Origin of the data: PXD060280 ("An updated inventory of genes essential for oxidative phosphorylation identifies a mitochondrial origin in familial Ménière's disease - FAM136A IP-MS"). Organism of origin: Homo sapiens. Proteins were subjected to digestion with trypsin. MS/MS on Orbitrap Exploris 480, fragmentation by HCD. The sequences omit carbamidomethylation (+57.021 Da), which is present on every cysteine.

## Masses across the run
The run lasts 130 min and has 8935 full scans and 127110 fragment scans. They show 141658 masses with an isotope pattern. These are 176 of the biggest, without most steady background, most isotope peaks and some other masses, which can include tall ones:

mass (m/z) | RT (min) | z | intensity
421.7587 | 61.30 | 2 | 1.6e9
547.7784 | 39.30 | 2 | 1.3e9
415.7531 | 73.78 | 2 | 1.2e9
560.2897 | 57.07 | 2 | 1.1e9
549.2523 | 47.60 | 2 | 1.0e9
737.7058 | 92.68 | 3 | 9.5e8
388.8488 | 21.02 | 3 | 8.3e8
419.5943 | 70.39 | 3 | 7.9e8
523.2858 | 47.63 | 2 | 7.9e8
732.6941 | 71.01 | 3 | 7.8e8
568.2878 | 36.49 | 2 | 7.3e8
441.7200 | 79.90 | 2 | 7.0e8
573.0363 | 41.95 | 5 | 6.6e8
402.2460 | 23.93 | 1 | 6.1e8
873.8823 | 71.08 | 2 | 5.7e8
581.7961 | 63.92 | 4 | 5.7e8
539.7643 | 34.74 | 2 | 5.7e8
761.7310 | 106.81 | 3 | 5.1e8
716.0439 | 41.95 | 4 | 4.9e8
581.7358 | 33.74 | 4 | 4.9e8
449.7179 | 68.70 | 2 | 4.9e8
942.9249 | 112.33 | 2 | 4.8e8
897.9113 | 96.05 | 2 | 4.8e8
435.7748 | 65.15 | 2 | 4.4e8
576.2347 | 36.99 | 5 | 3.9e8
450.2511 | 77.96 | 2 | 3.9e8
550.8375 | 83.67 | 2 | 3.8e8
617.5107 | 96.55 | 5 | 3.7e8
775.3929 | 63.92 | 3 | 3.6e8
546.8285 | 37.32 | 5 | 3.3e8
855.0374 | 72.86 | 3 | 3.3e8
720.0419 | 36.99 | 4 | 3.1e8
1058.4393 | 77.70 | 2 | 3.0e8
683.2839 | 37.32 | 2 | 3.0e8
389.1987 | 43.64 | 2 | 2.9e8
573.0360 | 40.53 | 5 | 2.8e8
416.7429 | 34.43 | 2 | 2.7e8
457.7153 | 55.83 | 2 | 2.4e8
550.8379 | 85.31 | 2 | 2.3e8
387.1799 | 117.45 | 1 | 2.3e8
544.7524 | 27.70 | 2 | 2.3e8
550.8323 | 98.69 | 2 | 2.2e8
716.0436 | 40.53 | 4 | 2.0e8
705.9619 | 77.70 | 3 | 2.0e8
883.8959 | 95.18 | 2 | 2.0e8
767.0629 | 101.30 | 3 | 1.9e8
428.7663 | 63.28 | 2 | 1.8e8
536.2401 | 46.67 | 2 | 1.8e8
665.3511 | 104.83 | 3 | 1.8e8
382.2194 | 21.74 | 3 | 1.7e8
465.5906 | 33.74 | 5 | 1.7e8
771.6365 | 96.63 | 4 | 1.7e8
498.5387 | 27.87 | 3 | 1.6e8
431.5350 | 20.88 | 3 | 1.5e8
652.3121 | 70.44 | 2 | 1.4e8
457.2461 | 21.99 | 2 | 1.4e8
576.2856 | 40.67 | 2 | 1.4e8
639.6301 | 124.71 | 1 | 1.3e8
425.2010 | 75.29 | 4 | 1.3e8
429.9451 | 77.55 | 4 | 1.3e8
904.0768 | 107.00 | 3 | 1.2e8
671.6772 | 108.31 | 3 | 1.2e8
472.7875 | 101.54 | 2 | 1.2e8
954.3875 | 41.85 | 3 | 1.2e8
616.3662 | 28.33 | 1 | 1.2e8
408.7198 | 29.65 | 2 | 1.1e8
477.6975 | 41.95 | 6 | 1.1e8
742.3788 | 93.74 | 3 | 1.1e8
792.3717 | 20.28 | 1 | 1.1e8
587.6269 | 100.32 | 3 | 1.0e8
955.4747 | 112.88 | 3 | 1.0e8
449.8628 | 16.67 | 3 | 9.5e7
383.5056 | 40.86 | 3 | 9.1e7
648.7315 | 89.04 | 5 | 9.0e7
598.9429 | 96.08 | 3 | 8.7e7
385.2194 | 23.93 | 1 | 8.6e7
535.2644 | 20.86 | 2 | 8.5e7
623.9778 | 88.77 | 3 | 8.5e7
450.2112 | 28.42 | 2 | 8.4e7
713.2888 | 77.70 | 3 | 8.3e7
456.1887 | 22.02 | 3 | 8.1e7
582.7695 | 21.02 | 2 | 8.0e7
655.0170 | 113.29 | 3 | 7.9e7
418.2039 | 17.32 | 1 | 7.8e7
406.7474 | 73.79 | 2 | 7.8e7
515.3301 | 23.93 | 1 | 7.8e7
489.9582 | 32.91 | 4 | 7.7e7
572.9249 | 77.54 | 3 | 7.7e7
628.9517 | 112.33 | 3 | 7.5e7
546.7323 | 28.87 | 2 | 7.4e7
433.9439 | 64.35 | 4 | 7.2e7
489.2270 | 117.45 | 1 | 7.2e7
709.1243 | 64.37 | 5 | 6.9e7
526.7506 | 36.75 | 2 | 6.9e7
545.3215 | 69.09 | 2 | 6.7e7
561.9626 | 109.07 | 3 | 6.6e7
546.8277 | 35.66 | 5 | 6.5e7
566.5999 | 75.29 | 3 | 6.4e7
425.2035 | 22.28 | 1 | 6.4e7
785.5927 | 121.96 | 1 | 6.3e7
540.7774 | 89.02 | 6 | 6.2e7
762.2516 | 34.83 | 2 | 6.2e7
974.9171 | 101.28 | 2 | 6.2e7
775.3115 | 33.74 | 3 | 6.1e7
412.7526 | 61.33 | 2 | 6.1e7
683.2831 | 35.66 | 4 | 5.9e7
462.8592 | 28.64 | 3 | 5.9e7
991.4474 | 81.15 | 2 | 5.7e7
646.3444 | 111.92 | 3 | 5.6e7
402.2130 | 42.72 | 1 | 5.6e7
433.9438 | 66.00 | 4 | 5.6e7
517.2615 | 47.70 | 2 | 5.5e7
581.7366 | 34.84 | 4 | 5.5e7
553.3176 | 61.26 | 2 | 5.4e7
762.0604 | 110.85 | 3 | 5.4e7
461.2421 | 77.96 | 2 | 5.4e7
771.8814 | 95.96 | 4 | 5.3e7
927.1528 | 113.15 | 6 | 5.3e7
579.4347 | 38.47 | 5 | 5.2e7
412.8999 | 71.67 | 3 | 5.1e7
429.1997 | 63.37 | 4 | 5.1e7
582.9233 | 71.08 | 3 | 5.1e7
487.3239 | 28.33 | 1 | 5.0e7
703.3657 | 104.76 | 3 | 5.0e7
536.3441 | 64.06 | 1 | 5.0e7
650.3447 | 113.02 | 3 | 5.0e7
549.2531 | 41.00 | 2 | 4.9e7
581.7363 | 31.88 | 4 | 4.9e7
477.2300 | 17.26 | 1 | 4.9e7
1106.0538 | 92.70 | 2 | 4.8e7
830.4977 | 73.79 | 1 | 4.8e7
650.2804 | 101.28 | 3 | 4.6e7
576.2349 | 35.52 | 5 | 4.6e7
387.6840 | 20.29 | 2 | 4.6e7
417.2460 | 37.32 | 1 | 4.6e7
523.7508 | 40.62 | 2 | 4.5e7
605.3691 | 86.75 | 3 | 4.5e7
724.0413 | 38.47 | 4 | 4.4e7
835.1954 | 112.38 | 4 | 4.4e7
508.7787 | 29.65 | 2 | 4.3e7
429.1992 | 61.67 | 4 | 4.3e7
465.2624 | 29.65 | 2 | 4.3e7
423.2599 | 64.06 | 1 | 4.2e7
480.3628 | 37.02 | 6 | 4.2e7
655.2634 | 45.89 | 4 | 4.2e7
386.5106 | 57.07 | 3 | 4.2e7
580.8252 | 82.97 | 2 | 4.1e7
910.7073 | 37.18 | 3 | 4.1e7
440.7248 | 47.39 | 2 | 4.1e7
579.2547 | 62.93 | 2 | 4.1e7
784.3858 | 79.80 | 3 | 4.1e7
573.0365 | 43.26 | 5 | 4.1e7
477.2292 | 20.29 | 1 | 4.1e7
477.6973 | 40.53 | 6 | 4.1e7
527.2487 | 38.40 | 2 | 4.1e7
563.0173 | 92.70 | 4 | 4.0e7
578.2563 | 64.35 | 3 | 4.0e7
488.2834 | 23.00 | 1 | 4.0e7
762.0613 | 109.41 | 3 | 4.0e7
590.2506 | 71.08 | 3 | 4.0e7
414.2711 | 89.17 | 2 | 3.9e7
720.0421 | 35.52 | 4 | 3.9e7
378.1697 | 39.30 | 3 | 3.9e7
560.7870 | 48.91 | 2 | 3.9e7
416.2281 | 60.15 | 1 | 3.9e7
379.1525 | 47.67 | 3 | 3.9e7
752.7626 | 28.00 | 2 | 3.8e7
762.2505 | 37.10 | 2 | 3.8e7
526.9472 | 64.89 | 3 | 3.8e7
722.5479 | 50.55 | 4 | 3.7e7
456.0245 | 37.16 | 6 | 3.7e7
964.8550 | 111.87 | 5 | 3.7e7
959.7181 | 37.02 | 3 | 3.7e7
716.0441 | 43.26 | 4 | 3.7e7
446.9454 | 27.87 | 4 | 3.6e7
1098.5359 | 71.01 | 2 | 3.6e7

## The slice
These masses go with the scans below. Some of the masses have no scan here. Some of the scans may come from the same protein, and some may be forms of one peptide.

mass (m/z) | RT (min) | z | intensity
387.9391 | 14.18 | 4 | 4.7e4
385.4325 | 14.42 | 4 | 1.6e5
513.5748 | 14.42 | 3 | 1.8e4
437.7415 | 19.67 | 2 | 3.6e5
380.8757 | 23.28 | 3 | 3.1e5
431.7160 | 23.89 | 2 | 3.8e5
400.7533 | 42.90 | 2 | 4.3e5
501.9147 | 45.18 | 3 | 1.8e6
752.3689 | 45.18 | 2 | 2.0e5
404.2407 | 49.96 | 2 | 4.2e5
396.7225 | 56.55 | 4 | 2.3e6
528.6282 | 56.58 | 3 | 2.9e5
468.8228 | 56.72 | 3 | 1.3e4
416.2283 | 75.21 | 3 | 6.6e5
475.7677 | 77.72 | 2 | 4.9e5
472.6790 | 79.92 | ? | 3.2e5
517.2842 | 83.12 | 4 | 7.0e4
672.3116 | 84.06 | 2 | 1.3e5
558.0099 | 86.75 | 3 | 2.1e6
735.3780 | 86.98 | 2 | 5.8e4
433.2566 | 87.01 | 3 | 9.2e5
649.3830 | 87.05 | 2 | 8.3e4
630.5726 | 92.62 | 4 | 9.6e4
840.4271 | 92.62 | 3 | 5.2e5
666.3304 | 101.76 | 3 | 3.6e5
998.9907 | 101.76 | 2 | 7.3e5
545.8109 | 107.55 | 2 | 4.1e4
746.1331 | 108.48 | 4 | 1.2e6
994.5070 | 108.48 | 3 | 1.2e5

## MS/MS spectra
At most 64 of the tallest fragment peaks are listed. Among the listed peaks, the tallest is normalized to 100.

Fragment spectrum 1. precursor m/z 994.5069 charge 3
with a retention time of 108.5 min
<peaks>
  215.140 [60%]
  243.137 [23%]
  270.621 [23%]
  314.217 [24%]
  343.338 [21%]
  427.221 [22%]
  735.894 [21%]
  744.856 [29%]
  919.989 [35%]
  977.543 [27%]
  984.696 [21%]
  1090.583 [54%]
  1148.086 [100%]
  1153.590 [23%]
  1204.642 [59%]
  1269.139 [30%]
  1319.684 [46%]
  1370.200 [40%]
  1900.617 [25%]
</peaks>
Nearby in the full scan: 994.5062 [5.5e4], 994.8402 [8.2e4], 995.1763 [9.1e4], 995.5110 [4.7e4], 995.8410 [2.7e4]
Match: ELTTEIDNNIEQISSYKSEITELRR - 0.90
Peak annotations:
<peaks>
  215.140 [60%] "a2"
  243.137 [23%] "b2"
  270.621 [23%] "?"
  314.217 [24%] "?"
  343.338 [21%] "?"
  427.221 [22%] "b4-H2O"
  735.894 [21%] "?"
  744.856 [29%] "?"
  919.989 [35%] "y15²⁺"
  977.543 [27%] "?"
  984.696 [21%] "?"
  1090.583 [54%] "y18²⁺"
  1148.086 [100%] "y19²⁺"
  1153.590 [23%] "?"
  1204.642 [59%] "y20²⁺"
  1269.139 [30%] "y21²⁺"
  1319.684 [46%] "y22²⁺"
  1370.200 [40%] "y23²⁺"
  1900.617 [25%] "?"
</peaks>

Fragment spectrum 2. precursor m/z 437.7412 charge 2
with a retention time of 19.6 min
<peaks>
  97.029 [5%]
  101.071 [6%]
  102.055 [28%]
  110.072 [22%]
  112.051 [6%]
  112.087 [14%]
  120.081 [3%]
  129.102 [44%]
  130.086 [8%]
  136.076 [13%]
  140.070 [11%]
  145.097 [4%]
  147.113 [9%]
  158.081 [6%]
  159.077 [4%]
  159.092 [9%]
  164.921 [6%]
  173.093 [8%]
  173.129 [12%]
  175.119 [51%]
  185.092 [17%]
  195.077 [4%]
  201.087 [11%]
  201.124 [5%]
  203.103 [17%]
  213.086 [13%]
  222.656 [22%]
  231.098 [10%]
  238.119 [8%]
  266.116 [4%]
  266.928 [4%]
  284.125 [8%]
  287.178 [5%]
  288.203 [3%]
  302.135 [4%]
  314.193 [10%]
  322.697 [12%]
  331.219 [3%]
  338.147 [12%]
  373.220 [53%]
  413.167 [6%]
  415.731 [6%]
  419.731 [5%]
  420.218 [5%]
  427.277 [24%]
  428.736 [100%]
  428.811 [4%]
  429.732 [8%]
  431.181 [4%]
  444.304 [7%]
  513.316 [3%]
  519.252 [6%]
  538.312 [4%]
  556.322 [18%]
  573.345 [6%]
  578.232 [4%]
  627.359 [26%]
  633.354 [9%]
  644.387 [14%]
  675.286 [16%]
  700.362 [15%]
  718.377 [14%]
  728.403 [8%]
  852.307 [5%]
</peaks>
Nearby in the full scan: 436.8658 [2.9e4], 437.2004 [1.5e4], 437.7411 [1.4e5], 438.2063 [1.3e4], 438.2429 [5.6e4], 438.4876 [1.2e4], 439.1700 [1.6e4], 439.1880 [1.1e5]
Match: ETAEIRR - 0.99
Peak annotations:
<peaks>
  97.029 [5%] "?"
  101.071 [6%] "?"
  102.055 [28%] "a1"
  110.072 [22%] "?"
  112.051 [6%] "?"
  112.087 [14%] "immonium R-NH3"
  120.081 [3%] "?"
  129.102 [44%] "?"
  130.086 [8%] "?"
  136.076 [13%] "?"
  140.070 [11%] "?"
  145.097 [4%] "int(TA-CO)"
  147.113 [9%] "?"
  158.081 [6%] "?"
  159.077 [4%] "?"
  159.092 [9%] "?"
  164.921 [6%] "?"
  173.093 [8%] "int(TA)"
  173.129 [12%] "?"
  175.119 [51%] "y1"
  185.092 [17%] "?"
  195.077 [4%] "?"
  201.087 [11%] "int(AE)"
  201.124 [5%] "?"
  203.103 [17%] "a2"
  213.086 [13%] "b2-H2O"
  222.656 [22%] "?"
  231.098 [10%] "b2"
  238.119 [8%] "?"
  266.116 [4%] "?"
  266.928 [4%] "?"
  284.125 [8%] "b3-H2O"
  287.178 [5%] "y4²⁺"
  288.203 [3%] "?"
  302.135 [4%] "b3"
  314.193 [10%] "y2-NH3"
  322.697 [12%] "y5²⁺"
  331.219 [3%] "y2"
  338.147 [12%] "?"
  373.220 [53%] "y6²⁺"
  413.167 [6%] "b4-H2O"
  415.731 [6%] "?"
  419.731 [5%] "?"
  420.218 [5%] "?"
  427.277 [24%] "y3-NH3"
  428.736 [100%] "precursor-H2O²⁺"
  428.811 [4%] "?"
  429.732 [8%] "?"
  431.181 [4%] "b4"
  444.304 [7%] "y3"
  513.316 [3%] "?"
  519.252 [6%] "?"
  538.312 [4%] "?"
  556.322 [18%] "y4-NH3"
  573.345 [6%] "y4"
  578.232 [4%] "?"
  627.359 [26%] "y5-NH3"
  633.354 [9%] "?"
  644.387 [14%] "y5"
  675.286 [16%] "?"
  700.362 [15%] "b6"
  718.377 [14%] "?"
  728.403 [8%] "y6-NH3"
  852.307 [5%] "?"
</peaks>

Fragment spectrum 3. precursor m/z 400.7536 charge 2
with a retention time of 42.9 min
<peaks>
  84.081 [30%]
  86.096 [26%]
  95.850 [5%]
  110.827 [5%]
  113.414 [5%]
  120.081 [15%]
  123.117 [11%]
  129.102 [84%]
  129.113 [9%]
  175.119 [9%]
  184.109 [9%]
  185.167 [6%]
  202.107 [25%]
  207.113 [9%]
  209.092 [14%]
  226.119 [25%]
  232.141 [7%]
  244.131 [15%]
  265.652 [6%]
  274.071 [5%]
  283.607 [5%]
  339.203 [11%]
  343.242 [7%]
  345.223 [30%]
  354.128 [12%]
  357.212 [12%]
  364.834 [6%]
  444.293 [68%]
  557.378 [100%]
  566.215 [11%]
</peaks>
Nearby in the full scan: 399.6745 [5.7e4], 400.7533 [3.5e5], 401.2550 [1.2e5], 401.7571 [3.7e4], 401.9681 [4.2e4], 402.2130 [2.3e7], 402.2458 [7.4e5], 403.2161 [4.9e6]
Match: DKLVIGR - 0.99
Peak annotations:
<peaks>
  84.081 [30%] "immonium K-NH3"
  86.096 [26%] "immonium L/I"
  95.850 [5%] "?"
  110.827 [5%] "?"
  113.414 [5%] "?"
  120.081 [15%] "?"
  123.117 [11%] "?"
  129.102 [84%] "?"
  129.113 [9%] "immonium R"
  175.119 [9%] "y1"
  184.109 [9%] "?"
  185.167 [6%] "?"
  202.107 [25%] "?"
  207.113 [9%] "?"
  209.092 [14%] "?"
  226.119 [25%] "b2-H2O"
  232.141 [7%] "y2"
  244.131 [15%] "b2"
  265.652 [6%] "?"
  274.071 [5%] "?"
  283.607 [5%] "?"
  339.203 [11%] "b3-H2O"
  343.242 [7%] "y6²⁺"
  345.223 [30%] "y3"
  354.128 [12%] "?"
  357.212 [12%] "b3"
  364.834 [6%] "?"
  444.293 [68%] "y4"
  557.378 [100%] "y5"
  566.215 [11%] "?"
</peaks>

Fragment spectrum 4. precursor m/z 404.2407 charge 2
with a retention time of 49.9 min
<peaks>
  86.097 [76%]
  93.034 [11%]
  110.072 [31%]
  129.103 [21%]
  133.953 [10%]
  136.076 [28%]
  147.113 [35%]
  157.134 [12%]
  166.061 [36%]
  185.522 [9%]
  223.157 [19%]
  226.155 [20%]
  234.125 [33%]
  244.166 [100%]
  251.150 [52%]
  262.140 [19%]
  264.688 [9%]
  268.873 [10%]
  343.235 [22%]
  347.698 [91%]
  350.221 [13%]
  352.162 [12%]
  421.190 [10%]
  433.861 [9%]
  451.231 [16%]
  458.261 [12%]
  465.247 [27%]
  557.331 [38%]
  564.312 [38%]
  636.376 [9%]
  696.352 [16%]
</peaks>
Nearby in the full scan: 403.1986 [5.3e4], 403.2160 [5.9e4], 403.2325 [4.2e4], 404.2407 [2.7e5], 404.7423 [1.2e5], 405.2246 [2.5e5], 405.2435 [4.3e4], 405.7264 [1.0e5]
Match: HIVVDPK - 0.85 or IHVVDPK - 0.05
Peak annotations for the leading candidate:
<peaks>
  86.097 [76%] "immonium L/I"
  93.034 [11%] "?"
  110.072 [31%] "immonium H"
  129.103 [21%] "y1-H2O"
  133.953 [10%] "?"
  136.076 [28%] "?"
  147.113 [35%] "y1"
  157.134 [12%] "?"
  166.061 [36%] "?"
  185.522 [9%] "?"
  223.157 [19%] "a2"
  226.155 [20%] "y2-H2O"
  234.125 [33%] "?"
  244.166 [100%] "y2"
  251.150 [52%] "b2"
  262.140 [19%] "?"
  264.688 [9%] "?"
  268.873 [10%] "?"
  343.235 [22%] "?"
  347.698 [91%] "?"
  350.221 [13%] "b3"
  352.162 [12%] "?"
  421.190 [10%] "?"
  433.861 [9%] "?"
  451.231 [16%] "?"
  458.261 [12%] "y4"
  465.247 [27%] "?"
  557.331 [38%] "y5"
  564.312 [38%] "b5"
  636.376 [9%] "?"
  696.352 [16%] "?"
</peaks>

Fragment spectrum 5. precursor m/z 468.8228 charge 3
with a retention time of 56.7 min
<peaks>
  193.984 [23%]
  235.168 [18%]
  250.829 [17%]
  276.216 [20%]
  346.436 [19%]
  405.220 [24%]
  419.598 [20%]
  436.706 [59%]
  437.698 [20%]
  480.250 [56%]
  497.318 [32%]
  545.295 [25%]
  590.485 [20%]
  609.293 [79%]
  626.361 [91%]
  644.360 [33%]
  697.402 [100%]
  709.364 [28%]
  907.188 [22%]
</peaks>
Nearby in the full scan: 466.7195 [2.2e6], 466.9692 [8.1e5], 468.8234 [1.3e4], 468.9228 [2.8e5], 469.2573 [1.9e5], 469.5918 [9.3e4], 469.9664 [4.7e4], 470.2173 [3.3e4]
Match: none found

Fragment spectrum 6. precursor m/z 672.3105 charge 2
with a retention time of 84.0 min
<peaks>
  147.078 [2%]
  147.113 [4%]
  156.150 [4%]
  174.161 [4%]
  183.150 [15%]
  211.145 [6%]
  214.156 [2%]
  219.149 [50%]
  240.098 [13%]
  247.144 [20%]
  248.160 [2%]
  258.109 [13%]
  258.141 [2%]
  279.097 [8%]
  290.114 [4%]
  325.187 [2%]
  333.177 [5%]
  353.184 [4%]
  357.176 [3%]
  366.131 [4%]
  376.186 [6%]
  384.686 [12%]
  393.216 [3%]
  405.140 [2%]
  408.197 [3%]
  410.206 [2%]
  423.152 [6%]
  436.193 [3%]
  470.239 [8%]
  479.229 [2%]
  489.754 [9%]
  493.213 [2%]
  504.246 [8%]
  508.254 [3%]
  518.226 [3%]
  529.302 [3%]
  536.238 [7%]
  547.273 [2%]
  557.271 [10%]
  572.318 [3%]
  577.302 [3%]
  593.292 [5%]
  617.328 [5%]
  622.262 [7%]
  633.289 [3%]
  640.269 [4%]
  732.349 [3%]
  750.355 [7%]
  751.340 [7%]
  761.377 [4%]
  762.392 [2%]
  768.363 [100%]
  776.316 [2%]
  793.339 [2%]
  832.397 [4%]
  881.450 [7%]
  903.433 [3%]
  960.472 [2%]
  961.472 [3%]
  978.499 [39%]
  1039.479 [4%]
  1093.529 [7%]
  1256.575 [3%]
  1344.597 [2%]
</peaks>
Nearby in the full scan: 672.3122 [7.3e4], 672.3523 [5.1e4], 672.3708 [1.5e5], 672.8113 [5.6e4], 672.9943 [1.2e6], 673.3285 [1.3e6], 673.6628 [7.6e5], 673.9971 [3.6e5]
Match: SYDPLPNSHGEK - 0.90
Peak annotations:
<peaks>
  147.078 [2%] "?"
  147.113 [4%] "y1"
  156.150 [4%] "?"
  174.161 [4%] "?"
  183.150 [15%] "int(PL-CO)"
  211.145 [6%] "int(PL)"
  214.156 [2%] "?"
  219.149 [50%] "?"
  240.098 [13%] "?"
  247.144 [20%] "?"
  248.160 [2%] "?"
  258.109 [13%] "?"
  258.141 [2%] "y2-H2O"
  279.097 [8%] "int(YD)"
  290.114 [4%] "?"
  325.187 [2%] "int(LPN)"
  333.177 [5%] "y3"
  353.184 [4%] "?"
  357.176 [3%] "?"
  366.131 [4%] "b3"
  376.186 [6%] "?"
  384.686 [12%] "y7²⁺"
  393.216 [3%] "?"
  405.140 [2%] "?"
  408.197 [3%] "?"
  410.206 [2%] "?"
  423.152 [6%] "?"
  436.193 [3%] "int(PNSH)"
  470.239 [8%] "y4"
  479.229 [2%] "?"
  489.754 [9%] "y9²⁺"
  493.213 [2%] "int(PNSHG)"
  504.246 [8%] "?"
  508.254 [3%] "?"
  518.226 [3%] "?"
  529.302 [3%] "?"
  536.238 [7%] "?"
  547.273 [2%] "y10²⁺"
  557.271 [10%] "y5"
  572.318 [3%] "?"
  577.302 [3%] "?"
  593.292 [5%] "?"
  617.328 [5%] "?"
  622.262 [7%] "int(PNSHGE)"
  633.289 [3%] "?"
  640.269 [4%] "?"
  732.349 [3%] "?"
  750.355 [7%] "y7-H2O"
  751.340 [7%] "y7-NH3"
  761.377 [4%] "?"
  762.392 [2%] "?"
  768.363 [100%] "y7"
  776.316 [2%] "?"
  793.339 [2%] "?"
  832.397 [4%] "?"
  881.450 [7%] "y8"
  903.433 [3%] "?"
  960.472 [2%] "?"
  961.472 [3%] "y9-NH3"
  978.499 [39%] "y9"
  1039.479 [4%] "?"
  1093.529 [7%] "y10"
  1256.575 [3%] "?"
  1344.597 [2%] "?"
</peaks>

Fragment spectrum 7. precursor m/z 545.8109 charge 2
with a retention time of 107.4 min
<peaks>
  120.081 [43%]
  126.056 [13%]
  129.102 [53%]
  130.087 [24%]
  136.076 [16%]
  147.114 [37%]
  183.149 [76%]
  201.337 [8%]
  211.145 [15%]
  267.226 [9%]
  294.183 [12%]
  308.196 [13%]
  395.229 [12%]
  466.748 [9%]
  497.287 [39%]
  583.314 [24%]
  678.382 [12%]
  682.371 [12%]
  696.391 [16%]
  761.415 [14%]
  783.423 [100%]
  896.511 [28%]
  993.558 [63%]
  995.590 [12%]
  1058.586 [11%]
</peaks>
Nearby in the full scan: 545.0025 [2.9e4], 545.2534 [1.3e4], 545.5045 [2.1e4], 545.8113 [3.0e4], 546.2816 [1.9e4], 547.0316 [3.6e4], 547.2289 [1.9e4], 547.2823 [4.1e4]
Match: PPISLSTTFK - 0.99
Peak annotations:
<peaks>
  120.081 [43%] "immonium F"
  126.056 [13%] "?"
  129.102 [53%] "y1-H2O"
  130.087 [24%] "y1-NH3"
  136.076 [16%] "?"
  147.114 [37%] "y1"
  183.149 [76%] "int(PI-CO)"
  201.337 [8%] "?"
  211.145 [15%] "int(PI)"
  267.226 [9%] "?"
  294.183 [12%] "y2"
  308.196 [13%] "b3"
  395.229 [12%] "b4"
  466.748 [9%] "?"
  497.287 [39%] "y9²⁺"
  583.314 [24%] "y5"
  678.382 [12%] "b7-H2O"
  682.371 [12%] "?"
  696.391 [16%] "b7"
  761.415 [14%] "?"
  783.423 [100%] "y7"
  896.511 [28%] "y8"
  993.558 [63%] "y9"
  995.590 [12%] "?"
  1058.586 [11%] "?"
</peaks>

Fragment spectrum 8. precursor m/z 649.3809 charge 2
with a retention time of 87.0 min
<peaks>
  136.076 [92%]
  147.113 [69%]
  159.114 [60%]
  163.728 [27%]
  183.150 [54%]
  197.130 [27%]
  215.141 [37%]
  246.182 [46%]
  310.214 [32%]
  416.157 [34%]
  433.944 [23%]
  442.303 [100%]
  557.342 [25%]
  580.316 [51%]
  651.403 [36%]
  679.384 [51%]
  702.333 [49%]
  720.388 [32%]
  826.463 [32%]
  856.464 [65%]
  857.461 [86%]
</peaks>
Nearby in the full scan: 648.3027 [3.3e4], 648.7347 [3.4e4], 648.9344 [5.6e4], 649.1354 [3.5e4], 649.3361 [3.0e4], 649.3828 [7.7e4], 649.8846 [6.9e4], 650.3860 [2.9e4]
Match: LTLLHYDPVVK - 0.99
Peak annotations:
<peaks>
  136.076 [92%] "immonium Y"
  147.113 [69%] "y1"
  159.114 [60%] "?"
  163.728 [27%] "?"
  183.150 [54%] "?"
  197.130 [27%] "b2-H2O"
  215.141 [37%] "b2"
  246.182 [46%] "y2"
  310.214 [32%] "b3-H2O"
  416.157 [34%] "int(HYD)"
  433.944 [23%] "?"
  442.303 [100%] "y4"
  557.342 [25%] "?"
  580.316 [51%] "?"
  651.403 [36%] "?"
  679.384 [51%] "?"
  702.333 [49%] "?"
  720.388 [32%] "y6"
  826.463 [32%] "?"
  856.464 [65%] "b7"
  857.461 [86%] "y7"
</peaks>

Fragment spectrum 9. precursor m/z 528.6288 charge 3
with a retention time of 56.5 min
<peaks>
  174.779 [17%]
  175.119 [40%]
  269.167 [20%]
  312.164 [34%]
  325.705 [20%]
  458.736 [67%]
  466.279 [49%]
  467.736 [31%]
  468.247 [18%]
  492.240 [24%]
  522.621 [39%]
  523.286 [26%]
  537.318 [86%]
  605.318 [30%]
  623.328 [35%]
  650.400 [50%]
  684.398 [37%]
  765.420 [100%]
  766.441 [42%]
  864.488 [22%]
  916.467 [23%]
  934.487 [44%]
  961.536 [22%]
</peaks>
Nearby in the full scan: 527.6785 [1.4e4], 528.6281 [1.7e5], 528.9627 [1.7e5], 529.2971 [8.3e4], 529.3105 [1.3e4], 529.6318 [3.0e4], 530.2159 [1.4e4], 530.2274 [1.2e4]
Match: ESHRLPVDIAYKR - 0.99
Peak annotations:
<peaks>
  174.779 [17%] "?"
  175.119 [40%] "y1"
  269.167 [20%] "?"
  312.164 [34%] "b5²⁺"
  325.705 [20%] "y5²⁺"
  458.736 [67%] "b8-H2O²⁺"
  466.279 [49%] "y3"
  467.736 [31%] "b8²⁺"
  468.247 [18%] "?"
  492.240 [24%] "b4-H2O"
  522.621 [39%] "precursor-H2O³⁺"
  523.286 [26%] "?"
  537.318 [86%] "y4"
  605.318 [30%] "b5-H2O"
  623.328 [35%] "b5"
  650.400 [50%] "y5"
  684.398 [37%] "y11²⁺"
  765.420 [100%] "y6"
  766.441 [42%] "?"
  864.488 [22%] "y7"
  916.467 [23%] "b8-H2O"
  934.487 [44%] "b8"
  961.536 [22%] "y8"
</peaks>

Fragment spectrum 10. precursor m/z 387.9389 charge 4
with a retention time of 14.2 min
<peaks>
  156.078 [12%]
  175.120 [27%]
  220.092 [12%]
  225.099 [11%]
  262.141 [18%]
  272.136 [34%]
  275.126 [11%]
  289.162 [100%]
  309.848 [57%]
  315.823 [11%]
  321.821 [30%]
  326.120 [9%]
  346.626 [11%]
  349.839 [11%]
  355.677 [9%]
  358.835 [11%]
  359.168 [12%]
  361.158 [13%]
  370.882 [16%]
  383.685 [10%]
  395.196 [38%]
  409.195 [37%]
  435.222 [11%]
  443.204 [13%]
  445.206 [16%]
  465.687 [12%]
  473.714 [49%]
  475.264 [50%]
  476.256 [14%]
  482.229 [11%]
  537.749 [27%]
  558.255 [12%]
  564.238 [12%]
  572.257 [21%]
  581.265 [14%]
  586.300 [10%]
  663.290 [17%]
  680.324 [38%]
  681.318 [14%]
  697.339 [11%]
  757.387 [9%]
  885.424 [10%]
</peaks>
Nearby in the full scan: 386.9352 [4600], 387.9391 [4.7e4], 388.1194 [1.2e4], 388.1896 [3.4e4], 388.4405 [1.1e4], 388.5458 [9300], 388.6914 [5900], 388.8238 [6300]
Match: GGRQGSHHEQSVNR - 0.99
Peak annotations:
<peaks>
  156.078 [12%] "?"
  175.120 [27%] "y1"
  220.092 [12%] "?"
  225.099 [11%] "int(SH)"
  262.141 [18%] "?"
  272.136 [34%] "b6²⁺"
  275.126 [11%] "int(HH)"
  289.162 [100%] "y2"
  309.848 [57%] "?"
  315.823 [11%] "?"
  321.821 [30%] "?"
  326.120 [9%] "?"
  346.626 [11%] "?"
  349.839 [11%] "?"
  355.677 [9%] "?"
  358.835 [11%] "b10³⁺"
  359.168 [12%] "b10³⁺+i"
  361.158 [13%] "?"
  370.882 [16%] "?"
  383.685 [10%] "precursor-NH3⁴⁺"
  395.196 [38%] "?"
  409.195 [37%] "b8²⁺"
  435.222 [11%] "y7²⁺"
  443.204 [13%] "?"
  445.206 [16%] "?"
  465.687 [12%] "?"
  473.714 [49%] "b9²⁺"
  475.264 [50%] "y4"
  476.256 [14%] "?"
  482.229 [11%] "?"
  537.749 [27%] "b10²⁺"
  558.255 [12%] "?"
  564.238 [12%] "?"
  572.257 [21%] "b11-H2O²⁺"
  581.265 [14%] "b11²⁺"
  586.300 [10%] "y5-NH3"
  663.290 [17%] "b7-NH3"
  680.324 [38%] "b7"
  681.318 [14%] "?"
  697.339 [11%] "?"
  757.387 [9%] "?"
  885.424 [10%] "?"
</peaks>

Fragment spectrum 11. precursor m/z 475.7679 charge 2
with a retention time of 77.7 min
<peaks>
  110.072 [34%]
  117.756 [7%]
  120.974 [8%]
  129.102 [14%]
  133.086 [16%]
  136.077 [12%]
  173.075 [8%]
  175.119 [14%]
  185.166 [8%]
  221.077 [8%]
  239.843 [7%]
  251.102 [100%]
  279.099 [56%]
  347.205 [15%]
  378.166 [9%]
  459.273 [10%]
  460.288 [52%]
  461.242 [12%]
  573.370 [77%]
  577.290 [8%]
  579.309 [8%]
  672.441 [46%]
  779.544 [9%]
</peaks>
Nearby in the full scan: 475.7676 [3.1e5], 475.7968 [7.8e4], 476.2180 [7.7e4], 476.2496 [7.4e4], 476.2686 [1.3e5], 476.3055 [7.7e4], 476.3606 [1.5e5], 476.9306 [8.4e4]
Match: DYVILATR - 0.99
Peak annotations:
<peaks>
  110.072 [34%] "?"
  117.756 [7%] "?"
  120.974 [8%] "?"
  129.102 [14%] "?"
  133.086 [16%] "?"
  136.077 [12%] "immonium Y"
  173.075 [8%] "?"
  175.119 [14%] "y1"
  185.166 [8%] "?"
  221.077 [8%] "?"
  239.843 [7%] "?"
  251.102 [100%] "a2"
  279.099 [56%] "b2"
  347.205 [15%] "y3"
  378.166 [9%] "b3"
  459.273 [10%] "?"
  460.288 [52%] "y4"
  461.242 [12%] "?"
  573.370 [77%] "y5"
  577.290 [8%] "?"
  579.309 [8%] "?"
  672.441 [46%] "y6"
  779.544 [9%] "?"
</peaks>

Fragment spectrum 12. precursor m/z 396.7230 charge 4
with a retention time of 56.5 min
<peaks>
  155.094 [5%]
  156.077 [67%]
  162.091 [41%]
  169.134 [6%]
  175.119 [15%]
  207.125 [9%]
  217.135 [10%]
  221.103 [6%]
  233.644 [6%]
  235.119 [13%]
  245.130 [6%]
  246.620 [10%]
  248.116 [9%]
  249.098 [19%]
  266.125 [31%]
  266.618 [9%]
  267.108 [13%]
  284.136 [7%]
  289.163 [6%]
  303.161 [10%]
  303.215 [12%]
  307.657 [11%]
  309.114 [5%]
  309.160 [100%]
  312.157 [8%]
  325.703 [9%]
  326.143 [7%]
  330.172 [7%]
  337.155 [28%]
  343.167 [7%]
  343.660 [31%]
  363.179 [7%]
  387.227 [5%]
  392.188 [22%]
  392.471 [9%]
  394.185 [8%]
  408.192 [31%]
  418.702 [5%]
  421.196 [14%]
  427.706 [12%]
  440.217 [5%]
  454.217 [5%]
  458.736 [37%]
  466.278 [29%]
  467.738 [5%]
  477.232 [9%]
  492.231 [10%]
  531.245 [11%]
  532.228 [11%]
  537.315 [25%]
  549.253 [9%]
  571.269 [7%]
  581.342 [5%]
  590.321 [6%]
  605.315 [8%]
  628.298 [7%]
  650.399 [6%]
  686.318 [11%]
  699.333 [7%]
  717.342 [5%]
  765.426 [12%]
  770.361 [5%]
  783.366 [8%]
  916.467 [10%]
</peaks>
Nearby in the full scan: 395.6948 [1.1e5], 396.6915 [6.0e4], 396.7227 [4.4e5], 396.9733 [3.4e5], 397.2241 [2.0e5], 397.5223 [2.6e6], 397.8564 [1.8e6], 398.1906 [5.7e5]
The same neutral mass as scan 9, in a different charge state and at about the same time. Recurring here: that scan's b8²⁺, y1, y3, y4, y5, y5²⁺ and y6.
Match: ESHRLPVDIAYKR - 0.98
Peak annotations:
<peaks>
  155.094 [5%] "?"
  156.077 [67%] "?"
  162.091 [41%] "?"
  169.134 [6%] "?"
  175.119 [15%] "y1"
  207.125 [9%] "?"
  217.135 [10%] "?"
  221.103 [6%] "?"
  233.644 [6%] "y3²⁺"
  235.119 [13%] "?"
  245.130 [6%] "?"
  246.620 [10%] "b4-H2O²⁺"
  248.116 [9%] "?"
  249.098 [19%] "?"
  266.125 [31%] "?"
  266.618 [9%] "?"
  267.108 [13%] "?"
  284.136 [7%] "?"
  289.163 [6%] "?"
  303.161 [10%] "b5-H2O²⁺"
  303.215 [12%] "y2"
  307.657 [11%] "?"
  309.114 [5%] "?"
  309.160 [100%] "?"
  312.157 [8%] "int(PVD)"
  325.703 [9%] "y5²⁺"
  326.143 [7%] "a3"
  330.172 [7%] "?"
  337.155 [28%] "?"
  343.167 [7%] "?"
  343.660 [31%] "?"
  363.179 [7%] "?"
  387.227 [5%] "?"
  392.188 [22%] "?"
  392.471 [9%] "?"
  394.185 [8%] "?"
  408.192 [31%] "?"
  418.702 [5%] "?"
  421.196 [14%] "?"
  427.706 [12%] "?"
  440.217 [5%] "?"
  454.217 [5%] "?"
  458.736 [37%] "b8-H2O²⁺"
  466.278 [29%] "y3"
  467.738 [5%] "b8²⁺"
  477.232 [9%] "?"
  492.231 [10%] "b4-H2O"
  531.245 [11%] "?"
  532.228 [11%] "?"
  537.315 [25%] "y4"
  549.253 [9%] "?"
  571.269 [7%] "?"
  581.342 [5%] "?"
  590.321 [6%] "?"
  605.315 [8%] "b5-H2O"
  628.298 [7%] "?"
  650.399 [6%] "y5"
  686.318 [11%] "?"
  699.333 [7%] "?"
  717.342 [5%] "?"
  765.426 [12%] "y6"
  770.361 [5%] "?"
  783.366 [8%] "?"
  916.467 [10%] "b8-H2O"
</peaks>

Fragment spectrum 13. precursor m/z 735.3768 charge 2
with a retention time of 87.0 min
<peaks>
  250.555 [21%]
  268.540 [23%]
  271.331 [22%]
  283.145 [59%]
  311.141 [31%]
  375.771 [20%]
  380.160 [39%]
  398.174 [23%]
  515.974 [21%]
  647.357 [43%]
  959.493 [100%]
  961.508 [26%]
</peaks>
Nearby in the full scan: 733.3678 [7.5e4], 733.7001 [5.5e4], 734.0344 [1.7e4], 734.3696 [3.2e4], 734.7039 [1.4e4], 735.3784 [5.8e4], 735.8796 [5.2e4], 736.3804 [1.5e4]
Match: FYSLPQSPQQFK - 0.90
Peak annotations:
<peaks>
  250.555 [21%] "?"
  268.540 [23%] "?"
  271.331 [22%] "?"
  283.145 [59%] "a2"
  311.141 [31%] "b2"
  375.771 [20%] "?"
  380.160 [39%] "b3-H2O"
  398.174 [23%] "b3"
  515.974 [21%] "?"
  647.357 [43%] "y5"
  959.493 [100%] "y8"
  961.508 [26%] "?"
</peaks>

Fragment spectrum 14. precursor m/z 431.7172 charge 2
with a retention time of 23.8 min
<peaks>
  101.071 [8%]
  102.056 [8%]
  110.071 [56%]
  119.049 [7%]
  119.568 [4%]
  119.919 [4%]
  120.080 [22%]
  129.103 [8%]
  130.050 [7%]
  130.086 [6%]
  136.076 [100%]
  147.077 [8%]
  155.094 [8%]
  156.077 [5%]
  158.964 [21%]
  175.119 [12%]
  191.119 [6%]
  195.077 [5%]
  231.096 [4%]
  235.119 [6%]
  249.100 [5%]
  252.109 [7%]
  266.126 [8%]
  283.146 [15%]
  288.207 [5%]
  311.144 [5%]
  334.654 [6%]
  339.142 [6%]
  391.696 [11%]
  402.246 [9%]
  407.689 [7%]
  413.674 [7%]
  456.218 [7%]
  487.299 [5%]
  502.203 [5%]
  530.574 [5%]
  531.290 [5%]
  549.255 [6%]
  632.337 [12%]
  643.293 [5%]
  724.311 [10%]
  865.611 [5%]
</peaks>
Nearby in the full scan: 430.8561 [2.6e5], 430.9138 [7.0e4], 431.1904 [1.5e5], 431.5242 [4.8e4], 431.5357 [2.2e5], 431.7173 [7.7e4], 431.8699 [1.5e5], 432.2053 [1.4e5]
Match: ETTENIR - 0.90
Peak annotations:
<peaks>
  101.071 [8%] "?"
  102.056 [8%] "a1"
  110.071 [56%] "?"
  119.049 [7%] "?"
  119.568 [4%] "?"
  119.919 [4%] "?"
  120.080 [22%] "?"
  129.103 [8%] "?"
  130.050 [7%] "?"
  130.086 [6%] "?"
  136.076 [100%] "?"
  147.077 [8%] "?"
  155.094 [8%] "?"
  156.077 [5%] "?"
  158.964 [21%] "?"
  175.119 [12%] "y1"
  191.119 [6%] "?"
  195.077 [5%] "?"
  231.096 [4%] "b2"
  235.119 [6%] "?"
  249.100 [5%] "?"
  252.109 [7%] "?"
  266.126 [8%] "?"
  283.146 [15%] "?"
  288.207 [5%] "y2"
  311.144 [5%] "?"
  334.654 [6%] "?"
  339.142 [6%] "?"
  391.696 [11%] "?"
  402.246 [9%] "y3"
  407.689 [7%] "?"
  413.674 [7%] "?"
  456.218 [7%] "?"
  487.299 [5%] "?"
  502.203 [5%] "?"
  530.574 [5%] "?"
  531.290 [5%] "y4"
  549.255 [6%] "?"
  632.337 [12%] "y5"
  643.293 [5%] "?"
  724.311 [10%] "?"
  865.611 [5%] "?"
</peaks>

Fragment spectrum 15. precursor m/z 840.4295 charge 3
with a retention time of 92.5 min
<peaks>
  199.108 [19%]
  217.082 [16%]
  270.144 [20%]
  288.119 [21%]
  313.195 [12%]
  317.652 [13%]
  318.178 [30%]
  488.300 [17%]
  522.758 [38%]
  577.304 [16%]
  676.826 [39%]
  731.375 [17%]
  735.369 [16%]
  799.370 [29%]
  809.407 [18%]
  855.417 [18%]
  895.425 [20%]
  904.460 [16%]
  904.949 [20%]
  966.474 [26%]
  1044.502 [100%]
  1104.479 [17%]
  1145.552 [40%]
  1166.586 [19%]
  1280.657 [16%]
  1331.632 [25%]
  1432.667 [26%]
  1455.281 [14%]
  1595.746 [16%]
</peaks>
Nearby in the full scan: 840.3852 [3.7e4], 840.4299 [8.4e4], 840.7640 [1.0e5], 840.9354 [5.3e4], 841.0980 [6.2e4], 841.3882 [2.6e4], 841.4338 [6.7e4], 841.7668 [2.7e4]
Match: APTIETVVLYTGETPSEQDQGKR - 0.90
Peak annotations:
<peaks>
  199.108 [19%] "int(PT)"
  217.082 [16%] "int(SE)"
  270.144 [20%] "b3"
  288.119 [21%] "int(TGE)"
  313.195 [12%] "?"
  317.652 [13%] "?"
  318.178 [30%] "?"
  488.300 [17%] "y4"
  522.758 [38%] "y9²⁺"
  577.304 [16%] "?"
  676.826 [39%] "?"
  731.375 [17%] "y6"
  735.369 [16%] "?"
  799.370 [29%] "?"
  809.407 [18%] "?"
  855.417 [18%] "?"
  895.425 [20%] "y16-H2O²⁺"
  904.460 [16%] "y16²⁺"
  904.949 [20%] "?"
  966.474 [26%] "?"
  1044.502 [100%] "y9"
  1104.479 [17%] "?"
  1145.552 [40%] "y10"
  1166.586 [19%] "?"
  1280.657 [16%] "?"
  1331.632 [25%] "y12"
  1432.667 [26%] "y13"
  1455.281 [14%] "?"
  1595.746 [16%] "y14"
</peaks>

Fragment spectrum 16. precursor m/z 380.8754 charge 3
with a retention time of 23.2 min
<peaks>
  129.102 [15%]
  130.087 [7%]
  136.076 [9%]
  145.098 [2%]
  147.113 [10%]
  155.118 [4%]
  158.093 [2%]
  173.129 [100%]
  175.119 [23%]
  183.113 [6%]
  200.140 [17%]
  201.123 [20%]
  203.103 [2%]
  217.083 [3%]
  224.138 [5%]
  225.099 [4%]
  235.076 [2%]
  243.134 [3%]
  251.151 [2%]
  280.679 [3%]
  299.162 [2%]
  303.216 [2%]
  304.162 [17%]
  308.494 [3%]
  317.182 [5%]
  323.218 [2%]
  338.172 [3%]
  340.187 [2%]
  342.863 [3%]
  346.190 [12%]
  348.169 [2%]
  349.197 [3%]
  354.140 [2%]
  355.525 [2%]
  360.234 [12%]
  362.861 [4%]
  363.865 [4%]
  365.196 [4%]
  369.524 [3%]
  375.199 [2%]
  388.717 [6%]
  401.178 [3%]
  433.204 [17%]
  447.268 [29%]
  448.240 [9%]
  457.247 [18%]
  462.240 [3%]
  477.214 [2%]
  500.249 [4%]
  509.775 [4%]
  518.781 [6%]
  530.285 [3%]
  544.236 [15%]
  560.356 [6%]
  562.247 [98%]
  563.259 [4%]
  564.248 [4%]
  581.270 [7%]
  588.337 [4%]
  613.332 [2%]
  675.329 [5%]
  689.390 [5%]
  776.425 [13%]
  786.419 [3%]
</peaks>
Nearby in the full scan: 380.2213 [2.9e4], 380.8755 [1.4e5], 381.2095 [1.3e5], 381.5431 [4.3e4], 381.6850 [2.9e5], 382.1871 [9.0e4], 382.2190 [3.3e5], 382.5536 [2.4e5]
Match: NLHSEISGKR - 0.99
Peak annotations:
<peaks>
  129.102 [15%] "?"
  130.087 [7%] "?"
  136.076 [9%] "?"
  145.098 [2%] "?"
  147.113 [10%] "?"
  155.118 [4%] "?"
  158.093 [2%] "y1-NH3"
  173.129 [100%] "?"
  175.119 [23%] "y1"
  183.113 [6%] "?"
  200.140 [17%] "a2"
  201.123 [20%] "?"
  203.103 [2%] "?"
  217.083 [3%] "?"
  224.138 [5%] "y4²⁺"
  225.099 [4%] "?"
  235.076 [2%] "?"
  243.134 [3%] "?"
  251.151 [2%] "?"
  280.679 [3%] "y5²⁺"
  299.162 [2%] "?"
  303.216 [2%] "y2"
  304.162 [17%] "?"
  308.494 [3%] "?"
  317.182 [5%] "?"
  323.218 [2%] "?"
  338.172 [3%] "?"
  340.187 [2%] "?"
  342.863 [3%] "y9³⁺"
  346.190 [12%] "?"
  348.169 [2%] "b3-NH3"
  349.197 [3%] "?"
  354.140 [2%] "int(HSE)"
  355.525 [2%] "?"
  360.234 [12%] "y3"
  362.861 [4%] "?"
  363.865 [4%] "?"
  365.196 [4%] "b3"
  369.524 [3%] "?"
  375.199 [2%] "precursor-NH3³⁺"
  388.717 [6%] "y7²⁺"
  401.178 [3%] "?"
  433.204 [17%] "?"
  447.268 [29%] "y4"
  448.240 [9%] "y8-H2O²⁺"
  457.247 [18%] "y8²⁺"
  462.240 [3%] "?"
  477.214 [2%] "?"
  500.249 [4%] "?"
  509.775 [4%] "?"
  518.781 [6%] "?"
  530.285 [3%] "?"
  544.236 [15%] "?"
  560.356 [6%] "y5"
  562.247 [98%] "?"
  563.259 [4%] "b5-H2O"
  564.248 [4%] "b5-NH3"
  581.270 [7%] "b5"
  588.337 [4%] "?"
  613.332 [2%] "?"
  675.329 [5%] "?"
  689.390 [5%] "y6"
  776.425 [13%] "y7"
  786.419 [3%] "?"
</peaks>

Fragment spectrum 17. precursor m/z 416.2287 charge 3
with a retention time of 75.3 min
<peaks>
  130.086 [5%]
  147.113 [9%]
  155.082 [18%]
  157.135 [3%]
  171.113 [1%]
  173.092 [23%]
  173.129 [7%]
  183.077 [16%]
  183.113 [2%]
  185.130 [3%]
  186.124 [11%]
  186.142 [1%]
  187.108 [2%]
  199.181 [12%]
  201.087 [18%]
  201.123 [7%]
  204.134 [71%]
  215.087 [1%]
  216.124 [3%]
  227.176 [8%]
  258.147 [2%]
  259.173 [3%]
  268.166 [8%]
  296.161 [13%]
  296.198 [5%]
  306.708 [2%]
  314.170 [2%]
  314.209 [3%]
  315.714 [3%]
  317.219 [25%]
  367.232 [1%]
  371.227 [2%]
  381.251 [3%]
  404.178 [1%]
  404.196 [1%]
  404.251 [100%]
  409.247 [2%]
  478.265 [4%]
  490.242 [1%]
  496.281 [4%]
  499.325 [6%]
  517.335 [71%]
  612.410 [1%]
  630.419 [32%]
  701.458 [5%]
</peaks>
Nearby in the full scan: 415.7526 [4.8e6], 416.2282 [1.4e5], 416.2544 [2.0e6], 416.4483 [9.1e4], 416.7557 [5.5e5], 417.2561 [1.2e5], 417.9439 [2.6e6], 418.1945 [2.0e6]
Match: SIDWDLLEKK - 0.98
Peak annotations:
<peaks>
  130.086 [5%] "y1-NH3"
  147.113 [9%] "y1"
  155.082 [18%] "?"
  157.135 [3%] "?"
  171.113 [1%] "?"
  173.092 [23%] "?"
  173.129 [7%] "a2"
  183.077 [16%] "?"
  183.113 [2%] "b2-H2O"
  185.130 [3%] "?"
  186.124 [11%] "?"
  186.142 [1%] "?"
  187.108 [2%] "?"
  199.181 [12%] "int(LL-CO)"
  201.087 [18%] "?"
  201.123 [7%] "b2"
  204.134 [71%] "?"
  215.087 [1%] "?"
  216.124 [3%] "?"
  227.176 [8%] "int(LL)"
  258.147 [2%] "int(EK)"
  259.173 [3%] "y4²⁺"
  268.166 [8%] "?"
  296.161 [13%] "?"
  296.198 [5%] "?"
  306.708 [2%] "y5-H2O²⁺"
  314.170 [2%] "?"
  314.209 [3%] "?"
  315.714 [3%] "y5²⁺"
  317.219 [25%] "?"
  367.232 [1%] "?"
  371.227 [2%] "int(LEK)"
  381.251 [3%] "?"
  404.178 [1%] "?"
  404.196 [1%] "?"
  404.251 [100%] "y3"
  409.247 [2%] "?"
  478.265 [4%] "?"
  490.242 [1%] "?"
  496.281 [4%] "?"
  499.325 [6%] "y4-H2O"
  517.335 [71%] "y4"
  612.410 [1%] "y5-H2O"
  630.419 [32%] "y5"
  701.458 [5%] "?"
</peaks>

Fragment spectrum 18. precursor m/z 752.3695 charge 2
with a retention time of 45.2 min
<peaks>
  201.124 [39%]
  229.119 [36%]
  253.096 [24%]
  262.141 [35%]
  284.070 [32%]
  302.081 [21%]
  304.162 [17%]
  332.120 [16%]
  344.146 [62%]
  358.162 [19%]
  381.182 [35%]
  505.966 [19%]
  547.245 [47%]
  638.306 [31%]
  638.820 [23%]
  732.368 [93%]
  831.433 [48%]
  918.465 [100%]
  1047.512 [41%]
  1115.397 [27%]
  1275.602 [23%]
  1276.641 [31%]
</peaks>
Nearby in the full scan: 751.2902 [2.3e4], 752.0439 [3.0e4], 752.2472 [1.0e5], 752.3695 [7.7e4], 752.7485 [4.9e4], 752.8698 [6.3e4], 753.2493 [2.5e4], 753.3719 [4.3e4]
Match: VEDLESVGKGGEER - 0.99
Peak annotations:
<peaks>
  201.124 [39%] "a2"
  229.119 [36%] "b2"
  253.096 [24%] "?"
  262.141 [35%] "?"
  284.070 [32%] "?"
  302.081 [21%] "?"
  304.162 [17%] "y2"
  332.120 [16%] "?"
  344.146 [62%] "b3"
  358.162 [19%] "int(EDL)"
  381.182 [35%] "?"
  505.966 [19%] "?"
  547.245 [47%] "y5"
  638.306 [31%] "y12²⁺"
  638.820 [23%] "?"
  732.368 [93%] "y7"
  831.433 [48%] "y8"
  918.465 [100%] "y9"
  1047.512 [41%] "y10"
  1115.397 [27%] "?"
  1275.602 [23%] "y12"
  1276.641 [31%] "?"
</peaks>

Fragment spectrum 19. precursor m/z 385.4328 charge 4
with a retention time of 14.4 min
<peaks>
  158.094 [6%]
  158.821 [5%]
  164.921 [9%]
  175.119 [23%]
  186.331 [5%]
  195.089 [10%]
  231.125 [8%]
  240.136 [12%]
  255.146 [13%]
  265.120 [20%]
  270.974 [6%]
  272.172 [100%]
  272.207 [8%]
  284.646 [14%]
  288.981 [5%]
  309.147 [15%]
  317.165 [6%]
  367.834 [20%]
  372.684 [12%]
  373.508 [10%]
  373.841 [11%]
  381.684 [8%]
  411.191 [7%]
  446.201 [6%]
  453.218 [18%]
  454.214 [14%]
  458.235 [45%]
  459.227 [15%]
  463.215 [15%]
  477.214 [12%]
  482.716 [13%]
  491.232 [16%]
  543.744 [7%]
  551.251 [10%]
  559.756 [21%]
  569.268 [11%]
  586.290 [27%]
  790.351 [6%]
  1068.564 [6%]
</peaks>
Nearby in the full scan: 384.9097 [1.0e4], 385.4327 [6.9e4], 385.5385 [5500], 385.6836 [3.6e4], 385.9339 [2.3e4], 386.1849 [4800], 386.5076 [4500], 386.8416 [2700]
Match: YEKHGNSHQGEPR - 0.99
Peak annotations:
<peaks>
  158.094 [6%] "y1-NH3"
  158.821 [5%] "?"
  164.921 [9%] "?"
  175.119 [23%] "y1"
  186.331 [5%] "?"
  195.089 [10%] "int(HG)"
  231.125 [8%] "?"
  240.136 [12%] "?"
  255.146 [13%] "y2-NH3"
  265.120 [20%] "a2"
  270.974 [6%] "?"
  272.172 [100%] "y2"
  272.207 [8%] "?"
  284.646 [14%] "y5-H2O²⁺"
  288.981 [5%] "?"
  309.147 [15%] "?"
  317.165 [6%] "?"
  367.834 [20%] "?"
  372.684 [12%] "?"
  373.508 [10%] "y10³⁺"
  373.841 [11%] "y10³⁺+i"
  381.684 [8%] "?"
  411.191 [7%] "?"
  446.201 [6%] "?"
  453.218 [18%] "?"
  454.214 [14%] "?"
  458.235 [45%] "y4"
  459.227 [15%] "y12³⁺"
  463.215 [15%] "?"
  477.214 [12%] "b8²⁺"
  482.716 [13%] "y9-NH3²⁺"
  491.232 [16%] "y9²⁺"
  543.744 [7%] "?"
  551.251 [10%] "y10-NH3²⁺"
  559.756 [21%] "y10²⁺"
  569.268 [11%] "y5-NH3"
  586.290 [27%] "y5"
  790.351 [6%] "?"
  1068.564 [6%] "?"
</peaks>

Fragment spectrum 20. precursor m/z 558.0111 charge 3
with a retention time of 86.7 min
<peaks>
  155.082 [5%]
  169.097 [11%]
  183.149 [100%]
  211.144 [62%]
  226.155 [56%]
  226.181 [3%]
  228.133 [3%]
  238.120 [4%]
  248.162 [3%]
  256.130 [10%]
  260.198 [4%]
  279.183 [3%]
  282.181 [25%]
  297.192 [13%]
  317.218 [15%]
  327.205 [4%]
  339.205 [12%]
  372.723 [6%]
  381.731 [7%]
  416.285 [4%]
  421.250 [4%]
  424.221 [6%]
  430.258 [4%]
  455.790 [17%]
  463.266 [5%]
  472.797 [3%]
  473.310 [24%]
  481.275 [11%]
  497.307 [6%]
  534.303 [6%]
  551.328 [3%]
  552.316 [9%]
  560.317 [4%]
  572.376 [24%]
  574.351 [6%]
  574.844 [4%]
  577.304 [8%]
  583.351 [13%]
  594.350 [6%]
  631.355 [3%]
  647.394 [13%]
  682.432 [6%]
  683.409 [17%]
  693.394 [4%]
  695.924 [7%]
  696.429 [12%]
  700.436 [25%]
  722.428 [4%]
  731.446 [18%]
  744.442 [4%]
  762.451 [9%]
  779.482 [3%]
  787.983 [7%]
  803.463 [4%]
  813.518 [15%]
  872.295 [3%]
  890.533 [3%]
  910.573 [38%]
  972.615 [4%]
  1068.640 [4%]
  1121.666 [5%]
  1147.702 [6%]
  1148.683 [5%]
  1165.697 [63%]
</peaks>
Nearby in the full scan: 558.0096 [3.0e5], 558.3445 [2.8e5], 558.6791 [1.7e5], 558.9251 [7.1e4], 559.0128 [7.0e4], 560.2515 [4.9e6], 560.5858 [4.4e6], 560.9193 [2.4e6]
Match: unknown

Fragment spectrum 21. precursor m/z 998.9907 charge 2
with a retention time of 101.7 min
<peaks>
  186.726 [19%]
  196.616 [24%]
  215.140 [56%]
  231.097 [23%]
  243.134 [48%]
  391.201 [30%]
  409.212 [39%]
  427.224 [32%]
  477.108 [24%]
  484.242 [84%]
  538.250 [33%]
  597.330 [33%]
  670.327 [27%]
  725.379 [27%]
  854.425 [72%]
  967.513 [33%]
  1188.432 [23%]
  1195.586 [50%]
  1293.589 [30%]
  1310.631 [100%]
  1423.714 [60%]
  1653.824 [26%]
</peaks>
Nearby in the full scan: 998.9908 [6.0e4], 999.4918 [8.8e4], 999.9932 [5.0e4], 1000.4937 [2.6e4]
Match: ELTTEIDNNIEQISSYK - 0.99
Peak annotations:
<peaks>
  186.726 [19%] "?"
  196.616 [24%] "?"
  215.140 [56%] "a2"
  231.097 [23%] "int(TE)"
  243.134 [48%] "b2"
  391.201 [30%] "?"
  409.212 [39%] "?"
  427.224 [32%] "b4-H2O"
  477.108 [24%] "?"
  484.242 [84%] "y4"
  538.250 [33%] "?"
  597.330 [33%] "y5"
  670.327 [27%] "?"
  725.379 [27%] "y6"
  854.425 [72%] "y7"
  967.513 [33%] "y8"
  1188.432 [23%] "?"
  1195.586 [50%] "y10"
  1293.589 [30%] "y11-NH3"
  1310.631 [100%] "y11"
  1423.714 [60%] "y12"
  1653.824 [26%] "y14"
</peaks>

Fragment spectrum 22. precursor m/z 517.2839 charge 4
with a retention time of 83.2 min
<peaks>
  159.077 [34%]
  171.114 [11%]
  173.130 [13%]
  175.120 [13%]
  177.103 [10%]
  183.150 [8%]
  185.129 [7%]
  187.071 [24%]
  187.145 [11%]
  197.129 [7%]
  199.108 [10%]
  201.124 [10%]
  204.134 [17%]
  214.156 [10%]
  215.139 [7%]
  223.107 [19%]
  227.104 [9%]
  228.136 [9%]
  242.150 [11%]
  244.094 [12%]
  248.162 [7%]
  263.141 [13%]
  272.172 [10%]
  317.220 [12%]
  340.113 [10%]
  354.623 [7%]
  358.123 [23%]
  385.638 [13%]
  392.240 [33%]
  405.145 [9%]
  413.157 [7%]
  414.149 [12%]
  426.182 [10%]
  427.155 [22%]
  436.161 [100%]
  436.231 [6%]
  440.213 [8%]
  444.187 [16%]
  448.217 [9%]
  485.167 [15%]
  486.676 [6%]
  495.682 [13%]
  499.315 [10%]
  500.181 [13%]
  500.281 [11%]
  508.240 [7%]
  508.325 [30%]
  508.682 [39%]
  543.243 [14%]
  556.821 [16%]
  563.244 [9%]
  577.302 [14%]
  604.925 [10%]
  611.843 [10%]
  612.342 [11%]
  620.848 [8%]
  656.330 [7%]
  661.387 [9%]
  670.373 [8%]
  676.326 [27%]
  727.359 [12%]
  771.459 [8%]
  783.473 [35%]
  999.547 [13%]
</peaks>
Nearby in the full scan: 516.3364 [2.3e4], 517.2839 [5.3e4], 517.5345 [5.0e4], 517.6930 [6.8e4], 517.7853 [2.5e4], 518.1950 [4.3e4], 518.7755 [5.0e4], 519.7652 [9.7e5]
Match: DAGEGLLAVQITDPEGKPKK - 0.90
Peak annotations:
<peaks>
  159.077 [34%] "a2"
  171.114 [11%] "?"
  173.130 [13%] "?"
  175.120 [13%] "?"
  177.103 [10%] "?"
  183.150 [8%] "?"
  185.129 [7%] "?"
  187.071 [24%] "b2"
  187.145 [11%] "?"
  197.129 [7%] "?"
  199.108 [10%] "?"
  201.124 [10%] "?"
  204.134 [17%] "?"
  214.156 [10%] "?"
  215.139 [7%] "?"
  223.107 [19%] "?"
  227.104 [9%] "?"
  228.136 [9%] "?"
  242.150 [11%] "?"
  244.094 [12%] "b3"
  248.162 [7%] "?"
  263.141 [13%] "?"
  272.172 [10%] "?"
  317.220 [12%] "?"
  340.113 [10%] "?"
  354.623 [7%] "?"
  358.123 [23%] "?"
  385.638 [13%] "?"
  392.240 [33%] "y7²⁺"
  405.145 [9%] "?"
  413.157 [7%] "?"
  414.149 [12%] "?"
  426.182 [10%] "?"
  427.155 [22%] "?"
  436.161 [100%] "?"
  436.231 [6%] "?"
  440.213 [8%] "?"
  444.187 [16%] "?"
  448.217 [9%] "?"
  485.167 [15%] "?"
  486.676 [6%] "?"
  495.682 [13%] "?"
  499.315 [10%] "?"
  500.181 [13%] "?"
  500.281 [11%] "y9²⁺"
  508.240 [7%] "?"
  508.325 [30%] "?"
  508.682 [39%] "?"
  543.243 [14%] "b6"
  556.821 [16%] "y10²⁺"
  563.244 [9%] "?"
  577.302 [14%] "?"
  604.925 [10%] "?"
  611.843 [10%] "y11-H2O²⁺"
  612.342 [11%] "y11-NH3²⁺"
  620.848 [8%] "y11²⁺"
  656.330 [7%] "b7"
  661.387 [9%] "y12-H2O²⁺"
  670.373 [8%] "y12²⁺"
  676.326 [27%] "?"
  727.359 [12%] "b8"
  771.459 [8%] "?"
  783.473 [35%] "y7"
  999.547 [13%] "y9"
</peaks>

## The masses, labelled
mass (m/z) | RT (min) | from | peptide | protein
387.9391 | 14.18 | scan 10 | GGRQGSHHEQSVNR | FLG
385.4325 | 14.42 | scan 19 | YEKHGNSHQGEPR | KRT10 (or a close relative)
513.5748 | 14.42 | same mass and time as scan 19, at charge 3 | YEKHGNSHQGEPR | KRT10 (or a close relative)
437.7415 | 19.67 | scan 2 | ETAEIRR | MRPL32
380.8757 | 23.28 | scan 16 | NLHSEISGKR | DSP
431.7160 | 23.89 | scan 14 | ETTENIR | POLDIP2
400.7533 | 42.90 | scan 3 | DKLVIGR | MRPS28
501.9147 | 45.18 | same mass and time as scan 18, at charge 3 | VEDLESVGKGGEER | a variant or close relative of DCD
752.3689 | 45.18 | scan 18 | VEDLESVGKGGEER | a variant or close relative of DCD
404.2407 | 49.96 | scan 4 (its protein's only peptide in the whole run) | HIVVDPK | LRP2 (rests on one peptide)
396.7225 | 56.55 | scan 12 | ESHRLPVDIAYKR | DSP
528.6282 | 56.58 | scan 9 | ESHRLPVDIAYKR | DSP
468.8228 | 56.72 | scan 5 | unassigned | -
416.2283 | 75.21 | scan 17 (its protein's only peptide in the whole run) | SIDWDLLEKK | PRKCZ (rests on one peptide)
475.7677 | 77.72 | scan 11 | DYVILATR | ODR4
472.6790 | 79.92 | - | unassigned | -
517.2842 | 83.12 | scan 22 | DAGEGLLAVQITDPEGKPKK | FLNA
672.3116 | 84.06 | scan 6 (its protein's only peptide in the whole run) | SYDPLPNSHGEK | MRPS16 (rests on one peptide)
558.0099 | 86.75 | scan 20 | unassigned | -
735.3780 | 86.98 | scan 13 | FYSLPQSPQQFK | DARS2
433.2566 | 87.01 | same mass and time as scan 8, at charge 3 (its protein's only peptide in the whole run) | LTLLHYDPVVK | MRPL33 (rests on one peptide)
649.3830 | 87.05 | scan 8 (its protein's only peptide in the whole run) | LTLLHYDPVVK | MRPL33 (rests on one peptide)
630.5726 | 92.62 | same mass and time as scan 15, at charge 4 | APTIETVVLYTGETPSEQDQGKR | MRPL32
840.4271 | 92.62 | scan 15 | APTIETVVLYTGETPSEQDQGKR | MRPL32
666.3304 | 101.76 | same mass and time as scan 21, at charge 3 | ELTTEIDNNIEQISSYK | KRT10 (or a close relative)
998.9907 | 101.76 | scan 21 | ELTTEIDNNIEQISSYK | KRT10 (or a close relative)
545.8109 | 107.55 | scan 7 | PPISLSTTFK | CTH
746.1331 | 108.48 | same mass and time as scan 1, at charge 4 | ELTTEIDNNIEQISSYKSEITELRR | KRT10 (or a close relative)
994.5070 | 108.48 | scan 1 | ELTTEIDNNIEQISSYKSEITELRR | KRT10 (or a close relative)

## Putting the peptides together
- Scans 1, 19 and 21: 3 peptides of Keratin, type I cytoskeletal 10 (KRT10, P13645). These scans cover residues 182-194 and 346-370 of its 584 residues.
- Scans 2 and 15: 2 peptides of Large ribosomal subunit protein bL32m (MRPL32, Q9BYC8). These scans cover residues 133-139 and 151-173 of its 188 residues.
- Scans 9, 12 and 16: 2 peptides of Desmoplakin (DSP, P15924). These scans cover residues 932-941 and 2382-2394 of its 2871 residues.